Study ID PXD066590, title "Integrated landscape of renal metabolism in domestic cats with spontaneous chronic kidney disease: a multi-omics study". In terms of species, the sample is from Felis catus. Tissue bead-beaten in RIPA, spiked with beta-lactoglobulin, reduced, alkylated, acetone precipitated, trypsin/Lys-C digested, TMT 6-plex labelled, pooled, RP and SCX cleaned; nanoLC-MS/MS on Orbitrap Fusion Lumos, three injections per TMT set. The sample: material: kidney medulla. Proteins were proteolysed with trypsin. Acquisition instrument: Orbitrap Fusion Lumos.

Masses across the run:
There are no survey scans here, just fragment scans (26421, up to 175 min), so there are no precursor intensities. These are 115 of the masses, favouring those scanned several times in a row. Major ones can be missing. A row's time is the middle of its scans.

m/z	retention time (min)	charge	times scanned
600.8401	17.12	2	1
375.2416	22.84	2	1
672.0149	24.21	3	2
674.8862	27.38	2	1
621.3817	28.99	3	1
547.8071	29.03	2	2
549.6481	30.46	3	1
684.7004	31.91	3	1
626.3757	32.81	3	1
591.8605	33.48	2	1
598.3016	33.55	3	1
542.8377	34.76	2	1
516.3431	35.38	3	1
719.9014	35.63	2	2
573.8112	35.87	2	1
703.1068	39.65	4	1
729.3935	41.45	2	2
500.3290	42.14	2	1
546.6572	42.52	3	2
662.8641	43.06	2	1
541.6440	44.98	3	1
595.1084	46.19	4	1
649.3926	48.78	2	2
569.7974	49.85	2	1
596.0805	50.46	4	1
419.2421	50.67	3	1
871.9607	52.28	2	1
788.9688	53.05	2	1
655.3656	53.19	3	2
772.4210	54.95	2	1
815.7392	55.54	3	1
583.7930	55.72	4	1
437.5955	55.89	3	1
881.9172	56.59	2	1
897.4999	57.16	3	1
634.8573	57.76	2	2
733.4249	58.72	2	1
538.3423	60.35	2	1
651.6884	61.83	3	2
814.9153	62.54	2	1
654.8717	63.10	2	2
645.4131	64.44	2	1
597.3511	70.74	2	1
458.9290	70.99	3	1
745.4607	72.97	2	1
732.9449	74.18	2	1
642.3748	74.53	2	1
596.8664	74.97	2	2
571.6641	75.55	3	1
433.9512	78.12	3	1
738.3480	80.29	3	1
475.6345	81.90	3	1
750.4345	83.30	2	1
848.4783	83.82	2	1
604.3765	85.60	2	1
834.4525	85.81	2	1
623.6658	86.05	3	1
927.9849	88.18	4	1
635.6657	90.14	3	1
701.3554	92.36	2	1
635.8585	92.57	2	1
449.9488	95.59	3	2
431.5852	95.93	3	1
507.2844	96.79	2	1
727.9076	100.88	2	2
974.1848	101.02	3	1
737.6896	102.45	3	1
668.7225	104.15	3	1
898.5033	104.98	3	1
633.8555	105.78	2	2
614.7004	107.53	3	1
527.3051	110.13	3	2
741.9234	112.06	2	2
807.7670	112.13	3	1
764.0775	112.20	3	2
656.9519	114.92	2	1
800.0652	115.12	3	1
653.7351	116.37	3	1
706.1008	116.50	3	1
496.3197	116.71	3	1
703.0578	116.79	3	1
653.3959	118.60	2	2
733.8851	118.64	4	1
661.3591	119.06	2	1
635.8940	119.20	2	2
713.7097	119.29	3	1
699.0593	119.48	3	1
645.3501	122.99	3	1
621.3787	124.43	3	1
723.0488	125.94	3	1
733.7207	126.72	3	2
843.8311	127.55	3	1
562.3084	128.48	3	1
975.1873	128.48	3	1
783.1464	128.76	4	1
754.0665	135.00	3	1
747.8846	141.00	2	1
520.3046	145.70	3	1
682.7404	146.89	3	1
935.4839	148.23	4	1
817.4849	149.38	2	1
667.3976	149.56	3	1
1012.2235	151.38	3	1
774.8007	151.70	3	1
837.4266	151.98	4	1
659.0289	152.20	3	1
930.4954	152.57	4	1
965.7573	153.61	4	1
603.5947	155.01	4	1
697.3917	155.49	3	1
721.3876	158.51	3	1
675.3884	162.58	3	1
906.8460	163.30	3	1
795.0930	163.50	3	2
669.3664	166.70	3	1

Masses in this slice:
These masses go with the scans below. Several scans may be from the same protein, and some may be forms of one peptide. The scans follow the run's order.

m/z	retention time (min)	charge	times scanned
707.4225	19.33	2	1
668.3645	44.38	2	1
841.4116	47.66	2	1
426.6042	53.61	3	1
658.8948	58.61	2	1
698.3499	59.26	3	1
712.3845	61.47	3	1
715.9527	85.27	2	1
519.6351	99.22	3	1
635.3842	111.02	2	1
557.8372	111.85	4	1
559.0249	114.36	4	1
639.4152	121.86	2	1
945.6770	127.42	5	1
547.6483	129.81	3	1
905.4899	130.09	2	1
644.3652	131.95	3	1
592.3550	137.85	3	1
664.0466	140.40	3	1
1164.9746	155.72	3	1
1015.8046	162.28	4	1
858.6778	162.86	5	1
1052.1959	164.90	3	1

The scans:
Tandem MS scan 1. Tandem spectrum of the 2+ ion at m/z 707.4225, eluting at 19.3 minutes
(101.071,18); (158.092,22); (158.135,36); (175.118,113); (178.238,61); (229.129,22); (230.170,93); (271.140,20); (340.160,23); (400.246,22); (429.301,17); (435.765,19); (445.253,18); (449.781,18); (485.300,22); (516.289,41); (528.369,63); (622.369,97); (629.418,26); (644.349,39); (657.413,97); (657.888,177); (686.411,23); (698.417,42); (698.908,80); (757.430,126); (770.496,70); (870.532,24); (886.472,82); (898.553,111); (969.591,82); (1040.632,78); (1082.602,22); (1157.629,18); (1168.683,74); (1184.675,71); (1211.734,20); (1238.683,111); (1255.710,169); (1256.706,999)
Peptide call: VAK(tmt)ELQAAQAR (prob. 99%)
Protein: Apolipoprotein E (NOP53, A0ABI7Y5R7)
Assignments:
101.07  Imm-Q
158.09  y1-17
175.12  y1
229.13  y2-17
230.17  intact tag
271.14  QAA internal
429.30  AK(tmt) internal
445.25  y4
449.78  b6(2+)
485.30  b7(2+)
516.29  y5
528.37  b3
622.37  y9(2+)
629.42  a4
644.35  y6
657.41  b4
657.89  y10(2+)
698.42  parent-18(2+)
698.91  parent-17(2+)
757.43  y7
770.50  b5
886.47  y8
898.55  b6
969.59  b7
1040.63  b8
1168.68  b9

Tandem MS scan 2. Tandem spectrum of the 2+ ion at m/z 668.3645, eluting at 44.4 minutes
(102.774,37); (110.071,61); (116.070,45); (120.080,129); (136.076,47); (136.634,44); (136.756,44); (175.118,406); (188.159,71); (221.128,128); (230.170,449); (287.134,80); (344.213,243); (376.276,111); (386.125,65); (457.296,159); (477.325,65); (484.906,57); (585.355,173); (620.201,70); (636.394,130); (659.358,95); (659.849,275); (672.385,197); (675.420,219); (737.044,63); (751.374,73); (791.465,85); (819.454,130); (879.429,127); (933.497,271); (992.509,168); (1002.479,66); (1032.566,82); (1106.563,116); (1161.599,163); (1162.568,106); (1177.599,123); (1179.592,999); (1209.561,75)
Peptide call: (tmt)-NIQSFNVER (prob. 99%)
Protein: Acyl-coenzyme A oxidase (ACOX2, A0ABI7YSE2)
Assignments:
120.08  Imm-F
175.12  y1
230.17  intact tag
287.13  y2-17
344.21  b1
457.30  b2
585.36  b3
659.36  parent-18(2+)
659.85  parent-17(2+)
672.39  b4
751.37  y6
819.45  b5
879.43  y7
933.50  b6
992.51  y8
1032.57  b7
1161.60  b8

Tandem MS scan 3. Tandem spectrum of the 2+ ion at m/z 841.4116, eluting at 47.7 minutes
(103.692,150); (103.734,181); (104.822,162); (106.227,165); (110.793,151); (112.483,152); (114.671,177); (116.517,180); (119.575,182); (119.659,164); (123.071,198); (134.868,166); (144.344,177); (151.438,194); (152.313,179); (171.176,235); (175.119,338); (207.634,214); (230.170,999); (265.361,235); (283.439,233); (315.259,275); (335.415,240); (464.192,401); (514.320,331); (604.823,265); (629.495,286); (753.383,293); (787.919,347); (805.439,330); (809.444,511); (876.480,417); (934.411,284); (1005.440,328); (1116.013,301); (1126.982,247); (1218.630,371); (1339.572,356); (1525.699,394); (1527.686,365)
Peptide call: (tmt)-LGNYAGAVQDC(cam)ER (prob. 99%)
Protein: Small glutamine-rich tetratricopeptide repeat-containing protein alpha (SGTA, M3WN94)
Assignments:
175.12  y1
230.17  intact tag
315.26  a1
464.19  y3
514.32  b3
805.44  b6
876.48  b7
934.41  y8
1005.44  y9
1218.63  b10
1339.57  y12

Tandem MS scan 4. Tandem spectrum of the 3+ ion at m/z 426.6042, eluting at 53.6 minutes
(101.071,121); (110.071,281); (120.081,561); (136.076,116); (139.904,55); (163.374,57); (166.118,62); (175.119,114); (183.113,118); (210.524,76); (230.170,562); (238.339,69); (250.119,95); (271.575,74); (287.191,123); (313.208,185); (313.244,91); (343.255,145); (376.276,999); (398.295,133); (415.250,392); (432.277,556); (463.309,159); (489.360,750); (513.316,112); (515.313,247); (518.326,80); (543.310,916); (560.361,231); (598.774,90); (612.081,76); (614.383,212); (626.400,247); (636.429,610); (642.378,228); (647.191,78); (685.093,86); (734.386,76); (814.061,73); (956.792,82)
Peptide call: (tmt)-GQQVFLK(tmt) (prob. 99%)
Protein: Iron-responsive element-binding protein 1 (ACO1, A0ABI7X6T6)
Assignments:
101.07  Imm-Q
120.08  Imm-F
230.17  intact tag
287.19  b1
376.28  y1
415.25  b2
432.28  y5(2+)
489.36  y2
515.31  a3
543.31  b3
614.38  a4
636.43  y3
642.38  b4

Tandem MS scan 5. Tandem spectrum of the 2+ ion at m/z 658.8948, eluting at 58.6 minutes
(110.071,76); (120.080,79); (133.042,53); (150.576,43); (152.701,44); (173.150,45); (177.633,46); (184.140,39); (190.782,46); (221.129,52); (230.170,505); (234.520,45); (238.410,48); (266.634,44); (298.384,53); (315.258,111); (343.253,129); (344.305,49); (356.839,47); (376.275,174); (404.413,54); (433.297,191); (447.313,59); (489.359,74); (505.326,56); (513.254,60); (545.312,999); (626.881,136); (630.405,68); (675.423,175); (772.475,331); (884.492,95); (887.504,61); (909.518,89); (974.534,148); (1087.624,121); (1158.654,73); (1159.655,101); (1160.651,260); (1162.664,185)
Peptide call: (tmt)-LSDIPEGK(tmt) (prob. 95%)
Protein: Cytochrome b-c1 complex subunit Rieske, mitochondrial (UQCRFS1, A0ABI7W692)
Assignments:
230.17  intact tag
315.26  a1
343.25  b1
376.28  y1
433.30  y2
545.31  b3
772.48  y5
884.49  b6
887.50  y6
974.53  y7

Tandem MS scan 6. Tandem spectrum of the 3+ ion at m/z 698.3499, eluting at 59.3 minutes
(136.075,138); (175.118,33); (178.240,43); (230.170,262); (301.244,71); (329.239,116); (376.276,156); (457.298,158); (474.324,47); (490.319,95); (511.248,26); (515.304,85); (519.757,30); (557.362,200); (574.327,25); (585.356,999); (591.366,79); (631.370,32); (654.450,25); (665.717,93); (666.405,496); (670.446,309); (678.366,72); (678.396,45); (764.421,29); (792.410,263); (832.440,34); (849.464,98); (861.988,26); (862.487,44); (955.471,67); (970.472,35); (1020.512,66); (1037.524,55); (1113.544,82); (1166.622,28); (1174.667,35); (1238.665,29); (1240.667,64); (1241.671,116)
Peptide call: (tmt)-VEGYNYTGMGNSTNK(tmt) (prob. 99%)
Protein: RNA helicase (DHX9, A0ABI7WE28)
Assignments:
136.08  Imm-Y
230.17  intact tag
301.24  a1
329.24  b1
376.28  y1
490.32  y2
515.30  b3
591.37  y3
678.37  b4
678.40  y4
792.41  b5
832.44  y6-17
849.46  y6
955.47  b6
1037.52  y8
1113.54  b8

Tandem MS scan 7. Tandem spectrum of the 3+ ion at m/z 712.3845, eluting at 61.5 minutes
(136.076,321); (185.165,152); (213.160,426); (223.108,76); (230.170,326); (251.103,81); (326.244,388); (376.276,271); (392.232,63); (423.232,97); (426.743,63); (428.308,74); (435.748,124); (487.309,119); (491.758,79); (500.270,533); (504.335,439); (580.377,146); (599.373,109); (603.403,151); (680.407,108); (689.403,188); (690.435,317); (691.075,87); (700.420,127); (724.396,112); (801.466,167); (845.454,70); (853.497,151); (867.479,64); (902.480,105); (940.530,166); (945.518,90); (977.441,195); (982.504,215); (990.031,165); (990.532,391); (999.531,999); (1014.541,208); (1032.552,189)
Peptide call: (tmt)-VVGNTTSGSYSYSVQK(tmt) (prob. 99%)
Protein: Dimethylglycine dehydrogenase (DMGDH, A0ABI7YBQ1)
Assignments:
136.08  Imm-Y
230.17  intact tag
376.28  y1
428.31  b2
487.31  y2-17
504.34  y2
599.37  b4
603.40  y3
690.44  y4
700.42  b5
801.47  b6
853.50  y5
940.53  y6
945.52  b8
1014.54  b9-18
1032.55  b9

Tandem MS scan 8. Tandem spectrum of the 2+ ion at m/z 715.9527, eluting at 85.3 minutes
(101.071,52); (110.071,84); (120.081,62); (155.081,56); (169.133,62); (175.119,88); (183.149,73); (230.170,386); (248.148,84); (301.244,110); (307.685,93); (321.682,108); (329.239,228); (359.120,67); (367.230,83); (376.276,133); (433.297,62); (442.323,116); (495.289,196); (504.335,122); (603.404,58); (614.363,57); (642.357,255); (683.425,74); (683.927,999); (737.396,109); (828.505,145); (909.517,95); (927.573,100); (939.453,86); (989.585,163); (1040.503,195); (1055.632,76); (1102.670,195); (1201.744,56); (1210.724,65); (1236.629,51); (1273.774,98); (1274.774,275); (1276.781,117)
Peptide call: (tmt)-VIGSELVQK(tmt) (prob. 99%)
Protein: 26S proteasome regulatory subunit 7 (PSMC2, A0ABI7XUM1)
Assignments:
101.07  Imm-Q
230.17  intact tag
301.24  a1
329.24  b1
376.28  y1
442.32  b2
504.34  y2
603.40  y3
828.51  b6
927.57  b7
989.59  y7
1055.63  b8
1102.67  y8

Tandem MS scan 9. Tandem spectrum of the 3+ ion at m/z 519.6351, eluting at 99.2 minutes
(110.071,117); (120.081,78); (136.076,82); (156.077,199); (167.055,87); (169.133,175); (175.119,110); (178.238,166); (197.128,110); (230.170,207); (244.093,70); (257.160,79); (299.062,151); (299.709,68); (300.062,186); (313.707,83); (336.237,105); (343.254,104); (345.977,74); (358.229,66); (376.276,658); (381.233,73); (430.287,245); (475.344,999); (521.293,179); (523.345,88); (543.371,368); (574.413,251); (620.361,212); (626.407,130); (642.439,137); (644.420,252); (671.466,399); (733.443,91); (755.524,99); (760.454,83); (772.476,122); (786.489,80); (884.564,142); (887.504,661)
Peptide call: (tmt)-QYVIPGM(ox)FK(tmt) (prob. 99%)
Protein: Iron-responsive element-binding protein 1 (ACO1, A0ABI7X6T6)
Assignments:
120.08  Imm-F
136.08  Imm-Y
230.17  intact tag
358.23  b1
376.28  y1
521.29  b2
523.35  y2
620.36  b3
733.44  b4
760.45  y5-64

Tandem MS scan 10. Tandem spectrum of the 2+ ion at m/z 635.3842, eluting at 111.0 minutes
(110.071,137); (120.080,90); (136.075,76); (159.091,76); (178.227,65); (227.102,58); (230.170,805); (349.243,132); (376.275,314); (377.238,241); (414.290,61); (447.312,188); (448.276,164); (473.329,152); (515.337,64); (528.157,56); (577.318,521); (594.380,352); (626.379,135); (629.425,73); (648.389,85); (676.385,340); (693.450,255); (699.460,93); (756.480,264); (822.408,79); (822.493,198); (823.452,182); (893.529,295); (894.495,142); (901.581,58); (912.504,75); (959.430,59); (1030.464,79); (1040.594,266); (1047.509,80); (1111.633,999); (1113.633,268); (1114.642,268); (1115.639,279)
Peptide call: (tmt)-FAEVFAK(tmt) (prob. 99%)
Protein: Alpha-methylacyl-CoA racemase (SLC45A2, A0ABI7Y157)
Assignments:
120.08  Imm-F
230.17  intact tag
349.24  a1
376.28  y1
377.24  b1
447.31  y2
448.28  b2
577.32  b3
594.38  y3
626.38  parent-18(2+)
648.39  a4
676.39  b4
693.45  y4
822.49  y5
823.45  b5
893.53  y6
894.50  b6

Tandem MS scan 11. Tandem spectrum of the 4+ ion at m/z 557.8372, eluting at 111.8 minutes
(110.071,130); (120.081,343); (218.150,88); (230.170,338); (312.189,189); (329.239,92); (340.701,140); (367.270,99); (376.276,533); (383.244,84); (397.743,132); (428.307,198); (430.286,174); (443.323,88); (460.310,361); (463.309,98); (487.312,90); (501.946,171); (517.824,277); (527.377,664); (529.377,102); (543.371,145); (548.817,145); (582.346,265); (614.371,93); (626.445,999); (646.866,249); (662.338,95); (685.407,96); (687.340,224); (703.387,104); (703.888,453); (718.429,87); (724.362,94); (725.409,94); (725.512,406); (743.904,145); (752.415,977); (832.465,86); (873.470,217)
Peptide call: (tmt)-VVVVVPNEEDWK(tmt)K(tmt) (prob. 99%)
Protein: Uncharacterized protein (HNRNPUL2, A0ABI7YLJ9)
Assignments:
230.17  intact tag
329.24  b1
367.27  y2(2+)
376.28  y1
428.31  b2
460.31  y3(2+)
501.95  y8(3+)
517.82  y4(2+)
527.38  b3
582.35  y5(2+)
626.45  b4
646.87  y6(2+)
703.89  y7(2+)
725.51  b5
743.90  y8-17(2+)
752.42  y8(2+)

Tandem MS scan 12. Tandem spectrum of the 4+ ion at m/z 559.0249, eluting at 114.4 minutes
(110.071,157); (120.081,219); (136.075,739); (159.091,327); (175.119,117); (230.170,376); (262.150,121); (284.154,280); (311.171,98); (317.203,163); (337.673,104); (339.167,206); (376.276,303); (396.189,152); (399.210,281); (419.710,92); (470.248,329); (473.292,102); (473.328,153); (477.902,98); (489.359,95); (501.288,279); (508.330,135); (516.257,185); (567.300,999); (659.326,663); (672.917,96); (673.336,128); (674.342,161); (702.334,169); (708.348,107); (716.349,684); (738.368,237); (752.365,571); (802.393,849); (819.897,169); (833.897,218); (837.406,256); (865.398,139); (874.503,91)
Peptide call: (tmt)-SPSWDPFRDWYPAHSR (prob. 99%)
Protein: Heat shock protein beta-1 (HSPB1, M3WWP2)
Assignments:
110.07  Imm-H
120.08  Imm-F
136.08  Imm-Y
159.09  Imm-W
175.12  y1
230.17  intact tag
262.15  y2
284.15  y5(2+)
317.20  b1
399.21  y3
470.25  y4
473.29  a3
477.90  y11(3+)
501.29  b3
516.26  DPFR internal
567.30  y5
659.33  b9(2+)
702.33  PFRDW internal
716.35  y11(2+)
752.37  b10(2+)
802.39  b5
833.90  b11(2+)
865.40  PFRDWY internal

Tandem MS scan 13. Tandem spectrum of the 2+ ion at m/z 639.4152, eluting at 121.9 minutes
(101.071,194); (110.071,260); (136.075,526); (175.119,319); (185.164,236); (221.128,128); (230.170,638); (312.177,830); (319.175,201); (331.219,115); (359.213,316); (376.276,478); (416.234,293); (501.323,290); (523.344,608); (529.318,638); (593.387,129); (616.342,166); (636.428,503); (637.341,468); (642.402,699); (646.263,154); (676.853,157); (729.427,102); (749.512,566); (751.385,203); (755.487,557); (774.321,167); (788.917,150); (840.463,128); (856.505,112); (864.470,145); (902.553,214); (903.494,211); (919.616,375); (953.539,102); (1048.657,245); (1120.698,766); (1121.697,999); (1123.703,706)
Peptide call: (tmt)-EGIILFK(tmt) (prob. 99%)
Protein: Small RNA binding exonuclease protection factor La (SSB, A0ABI7ZJN1)
Assignments:
230.17  intact tag
331.22  a1
359.21  b1
376.28  y1
416.23  b2
501.32  a3
523.34  y2
529.32  b3
636.43  y3
642.40  b4
749.51  y4
755.49  b5
902.55  b6
919.62  y6

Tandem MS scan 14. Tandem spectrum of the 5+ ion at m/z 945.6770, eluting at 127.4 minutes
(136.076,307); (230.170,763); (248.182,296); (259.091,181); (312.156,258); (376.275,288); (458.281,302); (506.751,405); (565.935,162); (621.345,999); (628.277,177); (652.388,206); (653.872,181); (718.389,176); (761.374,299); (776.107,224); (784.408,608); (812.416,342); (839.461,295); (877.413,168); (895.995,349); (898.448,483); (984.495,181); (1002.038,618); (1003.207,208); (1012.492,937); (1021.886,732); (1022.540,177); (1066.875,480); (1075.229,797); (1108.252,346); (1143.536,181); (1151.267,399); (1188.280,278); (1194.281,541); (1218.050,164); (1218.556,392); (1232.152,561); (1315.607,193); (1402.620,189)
Peptide call: (tmt)-DIYYNNMEEVC(cam)GGEK(tmt)PYLSPDILEEK(tmt)HC(cam)EFK(tmt) selected as M+1 (prob. 99%)
Protein: GB1/RHD3-type G domain-containing protein (ATL3, A0ABI8AGF4)
Assignments:
136.08  Imm-Y
230.17  intact tag
259.09  EE internal
376.28  y1
458.28  b2
621.35  b3
652.39  y3
653.87  y6(2+)
718.39  y7(2+)
784.41  b4
812.42  y4
839.46  y9(2+)
896.00  y10(2+)
898.45  b5
984.50  a6
1002.04  y12(2+)
1012.49  b6
1021.89  y20(3+)
1075.23  y21(3+)
1108.25  y22(3+)
1143.54  b7
1151.27  y23(3+)
1194.28  y24(3+)
1232.15  y16(2+)

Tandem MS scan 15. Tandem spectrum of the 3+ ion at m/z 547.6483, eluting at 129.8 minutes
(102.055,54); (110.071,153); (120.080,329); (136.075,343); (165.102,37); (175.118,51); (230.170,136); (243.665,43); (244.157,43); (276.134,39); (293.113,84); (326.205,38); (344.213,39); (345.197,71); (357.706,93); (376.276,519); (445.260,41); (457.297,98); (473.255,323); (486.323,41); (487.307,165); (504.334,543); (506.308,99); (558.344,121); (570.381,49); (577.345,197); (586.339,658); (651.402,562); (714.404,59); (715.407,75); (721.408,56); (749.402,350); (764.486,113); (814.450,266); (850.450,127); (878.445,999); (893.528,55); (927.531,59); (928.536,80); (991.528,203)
Peptide call: (tmt)-NLIEDIHAFAIR (prob. 99%)
Protein: Family with sequence similarity 114 member A2 (FAM114A2, A0ABI7X1I5)
Assignments:
102.06  Imm-E
110.07  Imm-H
120.08  Imm-F
175.12  y1
230.17  intact tag
344.21  b1
357.71  y6(2+)
457.30  b2
506.31  y4
570.38  b3
577.35  y5
714.40  y6
814.45  b5
927.53  b6

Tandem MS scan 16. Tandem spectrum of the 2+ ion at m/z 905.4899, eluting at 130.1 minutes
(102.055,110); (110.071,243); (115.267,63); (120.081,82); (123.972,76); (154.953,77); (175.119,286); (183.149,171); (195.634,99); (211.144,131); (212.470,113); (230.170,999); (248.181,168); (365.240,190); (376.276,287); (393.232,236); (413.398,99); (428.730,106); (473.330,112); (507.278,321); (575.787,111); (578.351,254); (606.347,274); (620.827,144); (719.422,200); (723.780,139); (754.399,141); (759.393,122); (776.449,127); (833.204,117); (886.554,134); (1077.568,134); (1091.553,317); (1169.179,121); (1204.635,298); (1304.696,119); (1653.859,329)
Peptide call: (tmt)-YNVLGAETVISQMR (prob. 99%)
Protein: Uncharacterized protein (HNRNPUL2, A0ABI7YLJ9)
Assignments:
102.06  Imm-E
175.12  y1
230.17  intact tag
365.24  a1
393.23  b1
507.28  b2
578.35  a3
606.35  b3
719.42  b4
776.45  b5
1077.57  b8
1091.55  y10
1204.64  y11

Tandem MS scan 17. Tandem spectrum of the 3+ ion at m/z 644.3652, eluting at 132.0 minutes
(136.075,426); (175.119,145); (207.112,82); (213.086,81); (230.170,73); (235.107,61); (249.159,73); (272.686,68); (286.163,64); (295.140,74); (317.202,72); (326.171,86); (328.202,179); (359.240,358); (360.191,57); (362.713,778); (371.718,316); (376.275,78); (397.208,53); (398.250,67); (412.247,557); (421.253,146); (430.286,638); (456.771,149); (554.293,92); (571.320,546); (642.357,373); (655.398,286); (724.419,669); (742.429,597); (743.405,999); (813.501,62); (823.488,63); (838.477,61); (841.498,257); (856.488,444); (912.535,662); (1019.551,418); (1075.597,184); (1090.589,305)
Peptide call: (tmt)-SLPQSVAYLTAPDLAR (prob. 99%)
Protein: Acyl-coenzyme A oxidase (ACOX2, A0ABI7YSE2)
Assignments:
136.08  Imm-Y
175.12  y1
207.11  AY-28 internal
213.09  PD internal
230.17  intact tag
235.11  AY internal
286.16  y5(2+)
317.20  b1
326.17  PDL internal
359.24  y3
397.21  APDL internal
430.29  b2
554.29  y5-17
571.32  y5
642.36  y6
655.40  b4
724.42  b5-18
742.43  b5
743.41  y7
813.50  a6
823.49  b6-18
838.48  y8-18
841.50  b6
856.49  y8
912.54  b7
1019.55  y9
1075.60  b8
1090.59  y10

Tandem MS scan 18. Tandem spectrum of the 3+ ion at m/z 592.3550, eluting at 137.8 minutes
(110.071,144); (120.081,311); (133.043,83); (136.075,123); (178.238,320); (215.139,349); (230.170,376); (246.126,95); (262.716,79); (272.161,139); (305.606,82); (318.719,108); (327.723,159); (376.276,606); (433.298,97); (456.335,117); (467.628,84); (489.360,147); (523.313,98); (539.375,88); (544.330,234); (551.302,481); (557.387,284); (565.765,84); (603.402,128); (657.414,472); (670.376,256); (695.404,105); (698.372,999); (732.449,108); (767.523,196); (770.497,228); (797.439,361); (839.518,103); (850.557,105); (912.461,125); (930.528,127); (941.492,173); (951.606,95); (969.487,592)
Peptide call: (tmt)-VSQLLC(cam)LENIK(tmt) (prob. 99%)
Protein: ADP-ribosylation factor-like protein 6 (ARL6, A0ABI7X569)
Assignments:
133.04  Imm-C(cam)
230.17  intact tag
376.28  y1
489.36  y2
544.33  b3
603.40  y3
657.41  b4
732.45  y4
770.50  b5
930.53  b6

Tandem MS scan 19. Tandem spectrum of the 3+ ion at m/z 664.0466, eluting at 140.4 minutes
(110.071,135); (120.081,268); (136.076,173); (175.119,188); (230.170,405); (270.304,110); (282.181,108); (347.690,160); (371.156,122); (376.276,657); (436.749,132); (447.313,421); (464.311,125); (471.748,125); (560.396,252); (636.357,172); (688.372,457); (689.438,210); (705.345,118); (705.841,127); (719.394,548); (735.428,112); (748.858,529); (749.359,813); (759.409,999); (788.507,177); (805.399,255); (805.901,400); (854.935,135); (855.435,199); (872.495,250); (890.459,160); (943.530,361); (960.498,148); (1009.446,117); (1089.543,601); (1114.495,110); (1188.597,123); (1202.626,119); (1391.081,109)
Peptide call: (tmt)-FQVDPSGEIVELAK(tmt) (prob. 99%)
Protein: MYG1 exonuclease (MYG1, A0ABI7Z8Z2)
Assignments:
120.08  Imm-F
230.17  intact tag
371.16  PSGE internal
376.28  y1
447.31  y2
560.40  y3
689.44  y4
719.39  b4
788.51  y5
960.50  b7
1089.54  b8
1202.63  b9
Likely also present: (tmt)-TIEDAIAVLSVTEEAADRHPER/4 at m/z 663.60, with y1 175.12, b4 688.37, b5 759.41, b6 872.50, b7 943.53

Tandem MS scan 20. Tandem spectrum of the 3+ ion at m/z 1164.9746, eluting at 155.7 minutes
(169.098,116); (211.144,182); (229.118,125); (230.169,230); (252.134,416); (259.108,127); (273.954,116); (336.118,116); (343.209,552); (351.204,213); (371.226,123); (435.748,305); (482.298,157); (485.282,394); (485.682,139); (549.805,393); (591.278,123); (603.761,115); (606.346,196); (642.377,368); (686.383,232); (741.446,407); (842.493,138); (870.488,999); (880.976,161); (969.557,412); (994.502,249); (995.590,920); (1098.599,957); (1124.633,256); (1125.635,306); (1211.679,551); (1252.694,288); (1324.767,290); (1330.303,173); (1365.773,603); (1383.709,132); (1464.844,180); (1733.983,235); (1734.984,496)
Peptide call: (tmt)-VGQQVEVELLGTNYPATVIQEPLVLTEPAR (prob. 99%)
Protein: Dimethylglycine dehydrogenase (DMGDH, A0ABI7YBQ1)
Assignments:
169.10  PA internal
211.14  PL internal
229.12  VE internal
230.17  intact tag
343.21  y3
482.30  PATVI internal
642.38  b4
686.38  y6
741.45  b5
842.49  a6
870.49  b6
969.56  b7
995.59  y9
1098.60  b8
1124.63  y10
1125.64  y10 13C
1211.68  b9
1252.69  y11
1324.77  b10
1365.77  y12
1464.84  y13
1733.98  y16

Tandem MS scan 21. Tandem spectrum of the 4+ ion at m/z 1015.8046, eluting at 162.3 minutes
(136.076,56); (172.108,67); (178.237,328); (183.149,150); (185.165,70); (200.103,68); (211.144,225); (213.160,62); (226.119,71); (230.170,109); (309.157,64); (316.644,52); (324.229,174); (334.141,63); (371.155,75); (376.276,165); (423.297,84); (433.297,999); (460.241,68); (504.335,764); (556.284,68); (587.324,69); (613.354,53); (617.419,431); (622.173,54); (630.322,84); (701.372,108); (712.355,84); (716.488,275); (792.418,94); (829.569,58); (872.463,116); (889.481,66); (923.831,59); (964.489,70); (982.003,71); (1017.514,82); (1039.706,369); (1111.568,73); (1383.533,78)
Peptide call: QAPQTIHLPSGEILDVFDAAEQYQQAGLPLIVLAGK(tmt) (prob. 90%)
Protein: Iron-responsive element-binding protein 1 (ACO1, A0ABI7X6T6)
Assignments:
136.08  Imm-Y
172.11  a2
183.15  LP-28 internal
185.17  IV-28 internal
200.10  b2
211.14  LP internal
213.16  IV internal
226.12  PQ internal
230.17  intact tag
324.23  LPL internal
334.14  FDA internal
371.16  PSGE internal
376.28  y1
423.30  PLIV internal
433.30  y2
504.34  y3
617.42  y4
630.32  b12(2+)
716.49  y5
829.57  y6
872.46  b8-17
889.48  b8
1039.71  y8

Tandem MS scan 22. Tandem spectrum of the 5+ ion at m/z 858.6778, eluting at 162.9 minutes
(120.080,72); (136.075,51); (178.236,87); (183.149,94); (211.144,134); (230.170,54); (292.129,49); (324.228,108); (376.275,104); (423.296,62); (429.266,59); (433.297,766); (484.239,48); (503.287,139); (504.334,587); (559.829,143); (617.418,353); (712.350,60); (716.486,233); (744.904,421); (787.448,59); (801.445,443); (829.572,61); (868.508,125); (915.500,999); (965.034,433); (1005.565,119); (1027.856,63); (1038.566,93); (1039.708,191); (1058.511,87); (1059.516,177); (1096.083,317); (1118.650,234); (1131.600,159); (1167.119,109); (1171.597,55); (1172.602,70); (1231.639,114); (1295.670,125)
Compared with scan 21, this peptide measures about 229.16 Da heavier. Shared peaks include that scan's y1, y2, y3, y4, y5, y6 and y8. Shifted by that mass, divided by the ion's charge: scan 21's b2 to 429.27, b8 to 1118.65, b12(2+) to 744.90.
Peptide call: (tmt)-QAPQTIHLPSGEILDVFDAAEQYQQAGLPLIVLAGK(tmt) (prob. 99%)
Protein: Iron-responsive element-binding protein 1 (ACO1, A0ABI7X6T6)
Assignments:
120.08  Imm-F
136.08  Imm-Y
183.15  LP-28 internal
211.14  LP internal
230.17  intact tag
292.13  QY internal
324.23  LPL internal
376.28  y1
423.30  PLIV internal
429.27  b2
433.30  y2
484.24  PSGEI internal
503.29  b7(2+)
504.33  y3
559.83  b8(2+)
617.42  y4
716.49  y5
744.90  b12(2+)
801.45  b13(2+)
829.57  y6
868.51  b6
915.50  b15(2+)
965.03  b16(2+)
1005.57  b7
1038.57  b17(2+)
1039.71  y8
1096.08  b18(2+)
1118.65  b8
1131.60  b19(2+)
1167.12  b20(2+)
1231.64  b21(2+)
1295.67  b22(2+)

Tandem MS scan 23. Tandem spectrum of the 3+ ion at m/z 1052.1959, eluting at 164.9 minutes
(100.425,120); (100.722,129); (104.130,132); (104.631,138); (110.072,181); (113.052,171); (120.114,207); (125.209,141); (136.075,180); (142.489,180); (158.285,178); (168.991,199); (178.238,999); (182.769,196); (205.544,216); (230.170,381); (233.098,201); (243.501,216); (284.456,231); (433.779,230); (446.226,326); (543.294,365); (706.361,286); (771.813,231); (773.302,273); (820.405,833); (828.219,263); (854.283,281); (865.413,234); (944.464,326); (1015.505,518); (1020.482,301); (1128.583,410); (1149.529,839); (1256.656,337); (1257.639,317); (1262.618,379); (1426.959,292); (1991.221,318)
Peptide call: (tmt)-SPEYNAEELVNYFLQLATAQGQHFR (prob. 90%)
Protein: Lysosomal alpha-mannosidase (MAN2B1, O46432)
Assignments:
110.07  Imm-H
136.08  Imm-Y
230.17  intact tag
543.29  b3
706.36  b4
820.41  b5
944.46  y8
1015.51  y9
1020.48  b7
1128.58  y10
1149.53  b8
1256.66  y11
1262.62  b9

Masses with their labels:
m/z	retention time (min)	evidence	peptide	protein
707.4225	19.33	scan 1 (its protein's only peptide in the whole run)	VAK(tmt)ELQAAQAR	NOP53 (rests on one peptide)
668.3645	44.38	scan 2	(tmt)-NIQSFNVER	ACOX2
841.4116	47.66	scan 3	(tmt)-LGNYAGAVQDC(cam)ER	SGTA
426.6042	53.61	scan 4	(tmt)-GQQVFLK(tmt)	ACO1
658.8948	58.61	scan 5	(tmt)-LSDIPEGK(tmt)	UQCRFS1
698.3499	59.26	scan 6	(tmt)-VEGYNYTGMGNSTNK(tmt)	DHX9
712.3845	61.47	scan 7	(tmt)-VVGNTTSGSYSYSVQK(tmt)	DMGDH
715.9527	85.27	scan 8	(tmt)-VIGSELVQK(tmt)	PSMC2
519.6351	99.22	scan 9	(tmt)-QYVIPGM(ox)FK(tmt)	ACO1
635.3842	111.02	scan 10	(tmt)-FAEVFAK(tmt)	SLC45A2
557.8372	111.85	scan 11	(tmt)-VVVVVPNEEDWK(tmt)K(tmt)	HNRNPUL2
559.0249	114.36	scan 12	(tmt)-SPSWDPFRDWYPAHSR	HSPB1
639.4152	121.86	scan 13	(tmt)-EGIILFK(tmt)	SSB
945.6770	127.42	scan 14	(tmt)-DIYYNNMEEVC(cam)GGEK(tmt)PYLSPDILEEK(tmt)HC(cam)EFK(tmt) selected as M+1	ATL3
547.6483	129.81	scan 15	(tmt)-NLIEDIHAFAIR	FAM114A2
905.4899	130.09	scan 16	(tmt)-YNVLGAETVISQMR	HNRNPUL2
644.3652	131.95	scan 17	(tmt)-SLPQSVAYLTAPDLAR	ACOX2
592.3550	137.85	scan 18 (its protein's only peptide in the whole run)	(tmt)-VSQLLC(cam)LENIK(tmt)	ARL6 (rests on one peptide)
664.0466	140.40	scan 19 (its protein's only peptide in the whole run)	(tmt)-FQVDPSGEIVELAK(tmt)	MYG1 (rests on one peptide)
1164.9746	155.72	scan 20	(tmt)-VGQQVEVELLGTNYPATVIQEPLVLTEPAR	DMGDH
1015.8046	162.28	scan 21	QAPQTIHLPSGEILDVFDAAEQYQQAGLPLIVLAGK(tmt)	ACO1
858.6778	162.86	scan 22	(tmt)-QAPQTIHLPSGEILDVFDAAEQYQQAGLPLIVLAGK(tmt)	ACO1
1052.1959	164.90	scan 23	(tmt)-SPEYNAEELVNYFLQLATAQGQHFR	MAN2B1

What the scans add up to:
- Scans 2 and 17: 2 peptides of Acyl-coenzyme A oxidase (ACOX2, A0ABI7YSE2). These scans cover residues 27-35 and 469-484 of its 681 residues.
- Scans 4, 9, 21 and 22: 3 peptides of Iron-responsive element-binding protein 1 (ACO1, A0ABI7X6T6). These scans cover residues 614-620, 635-643 and 770-805 of its 922 residues.
- Scans 7 and 20: 2 peptides of Dimethylglycine dehydrogenase (DMGDH, A0ABI7YBQ1). These scans cover residues 794-809 and 823-852 of its 864 residues.
- Scans 11 and 16: 2 peptides of Uncharacterized protein (HNRNPUL2, A0ABI7YLJ9). These scans cover residues 482-495 and 560-572 of its 747 residues.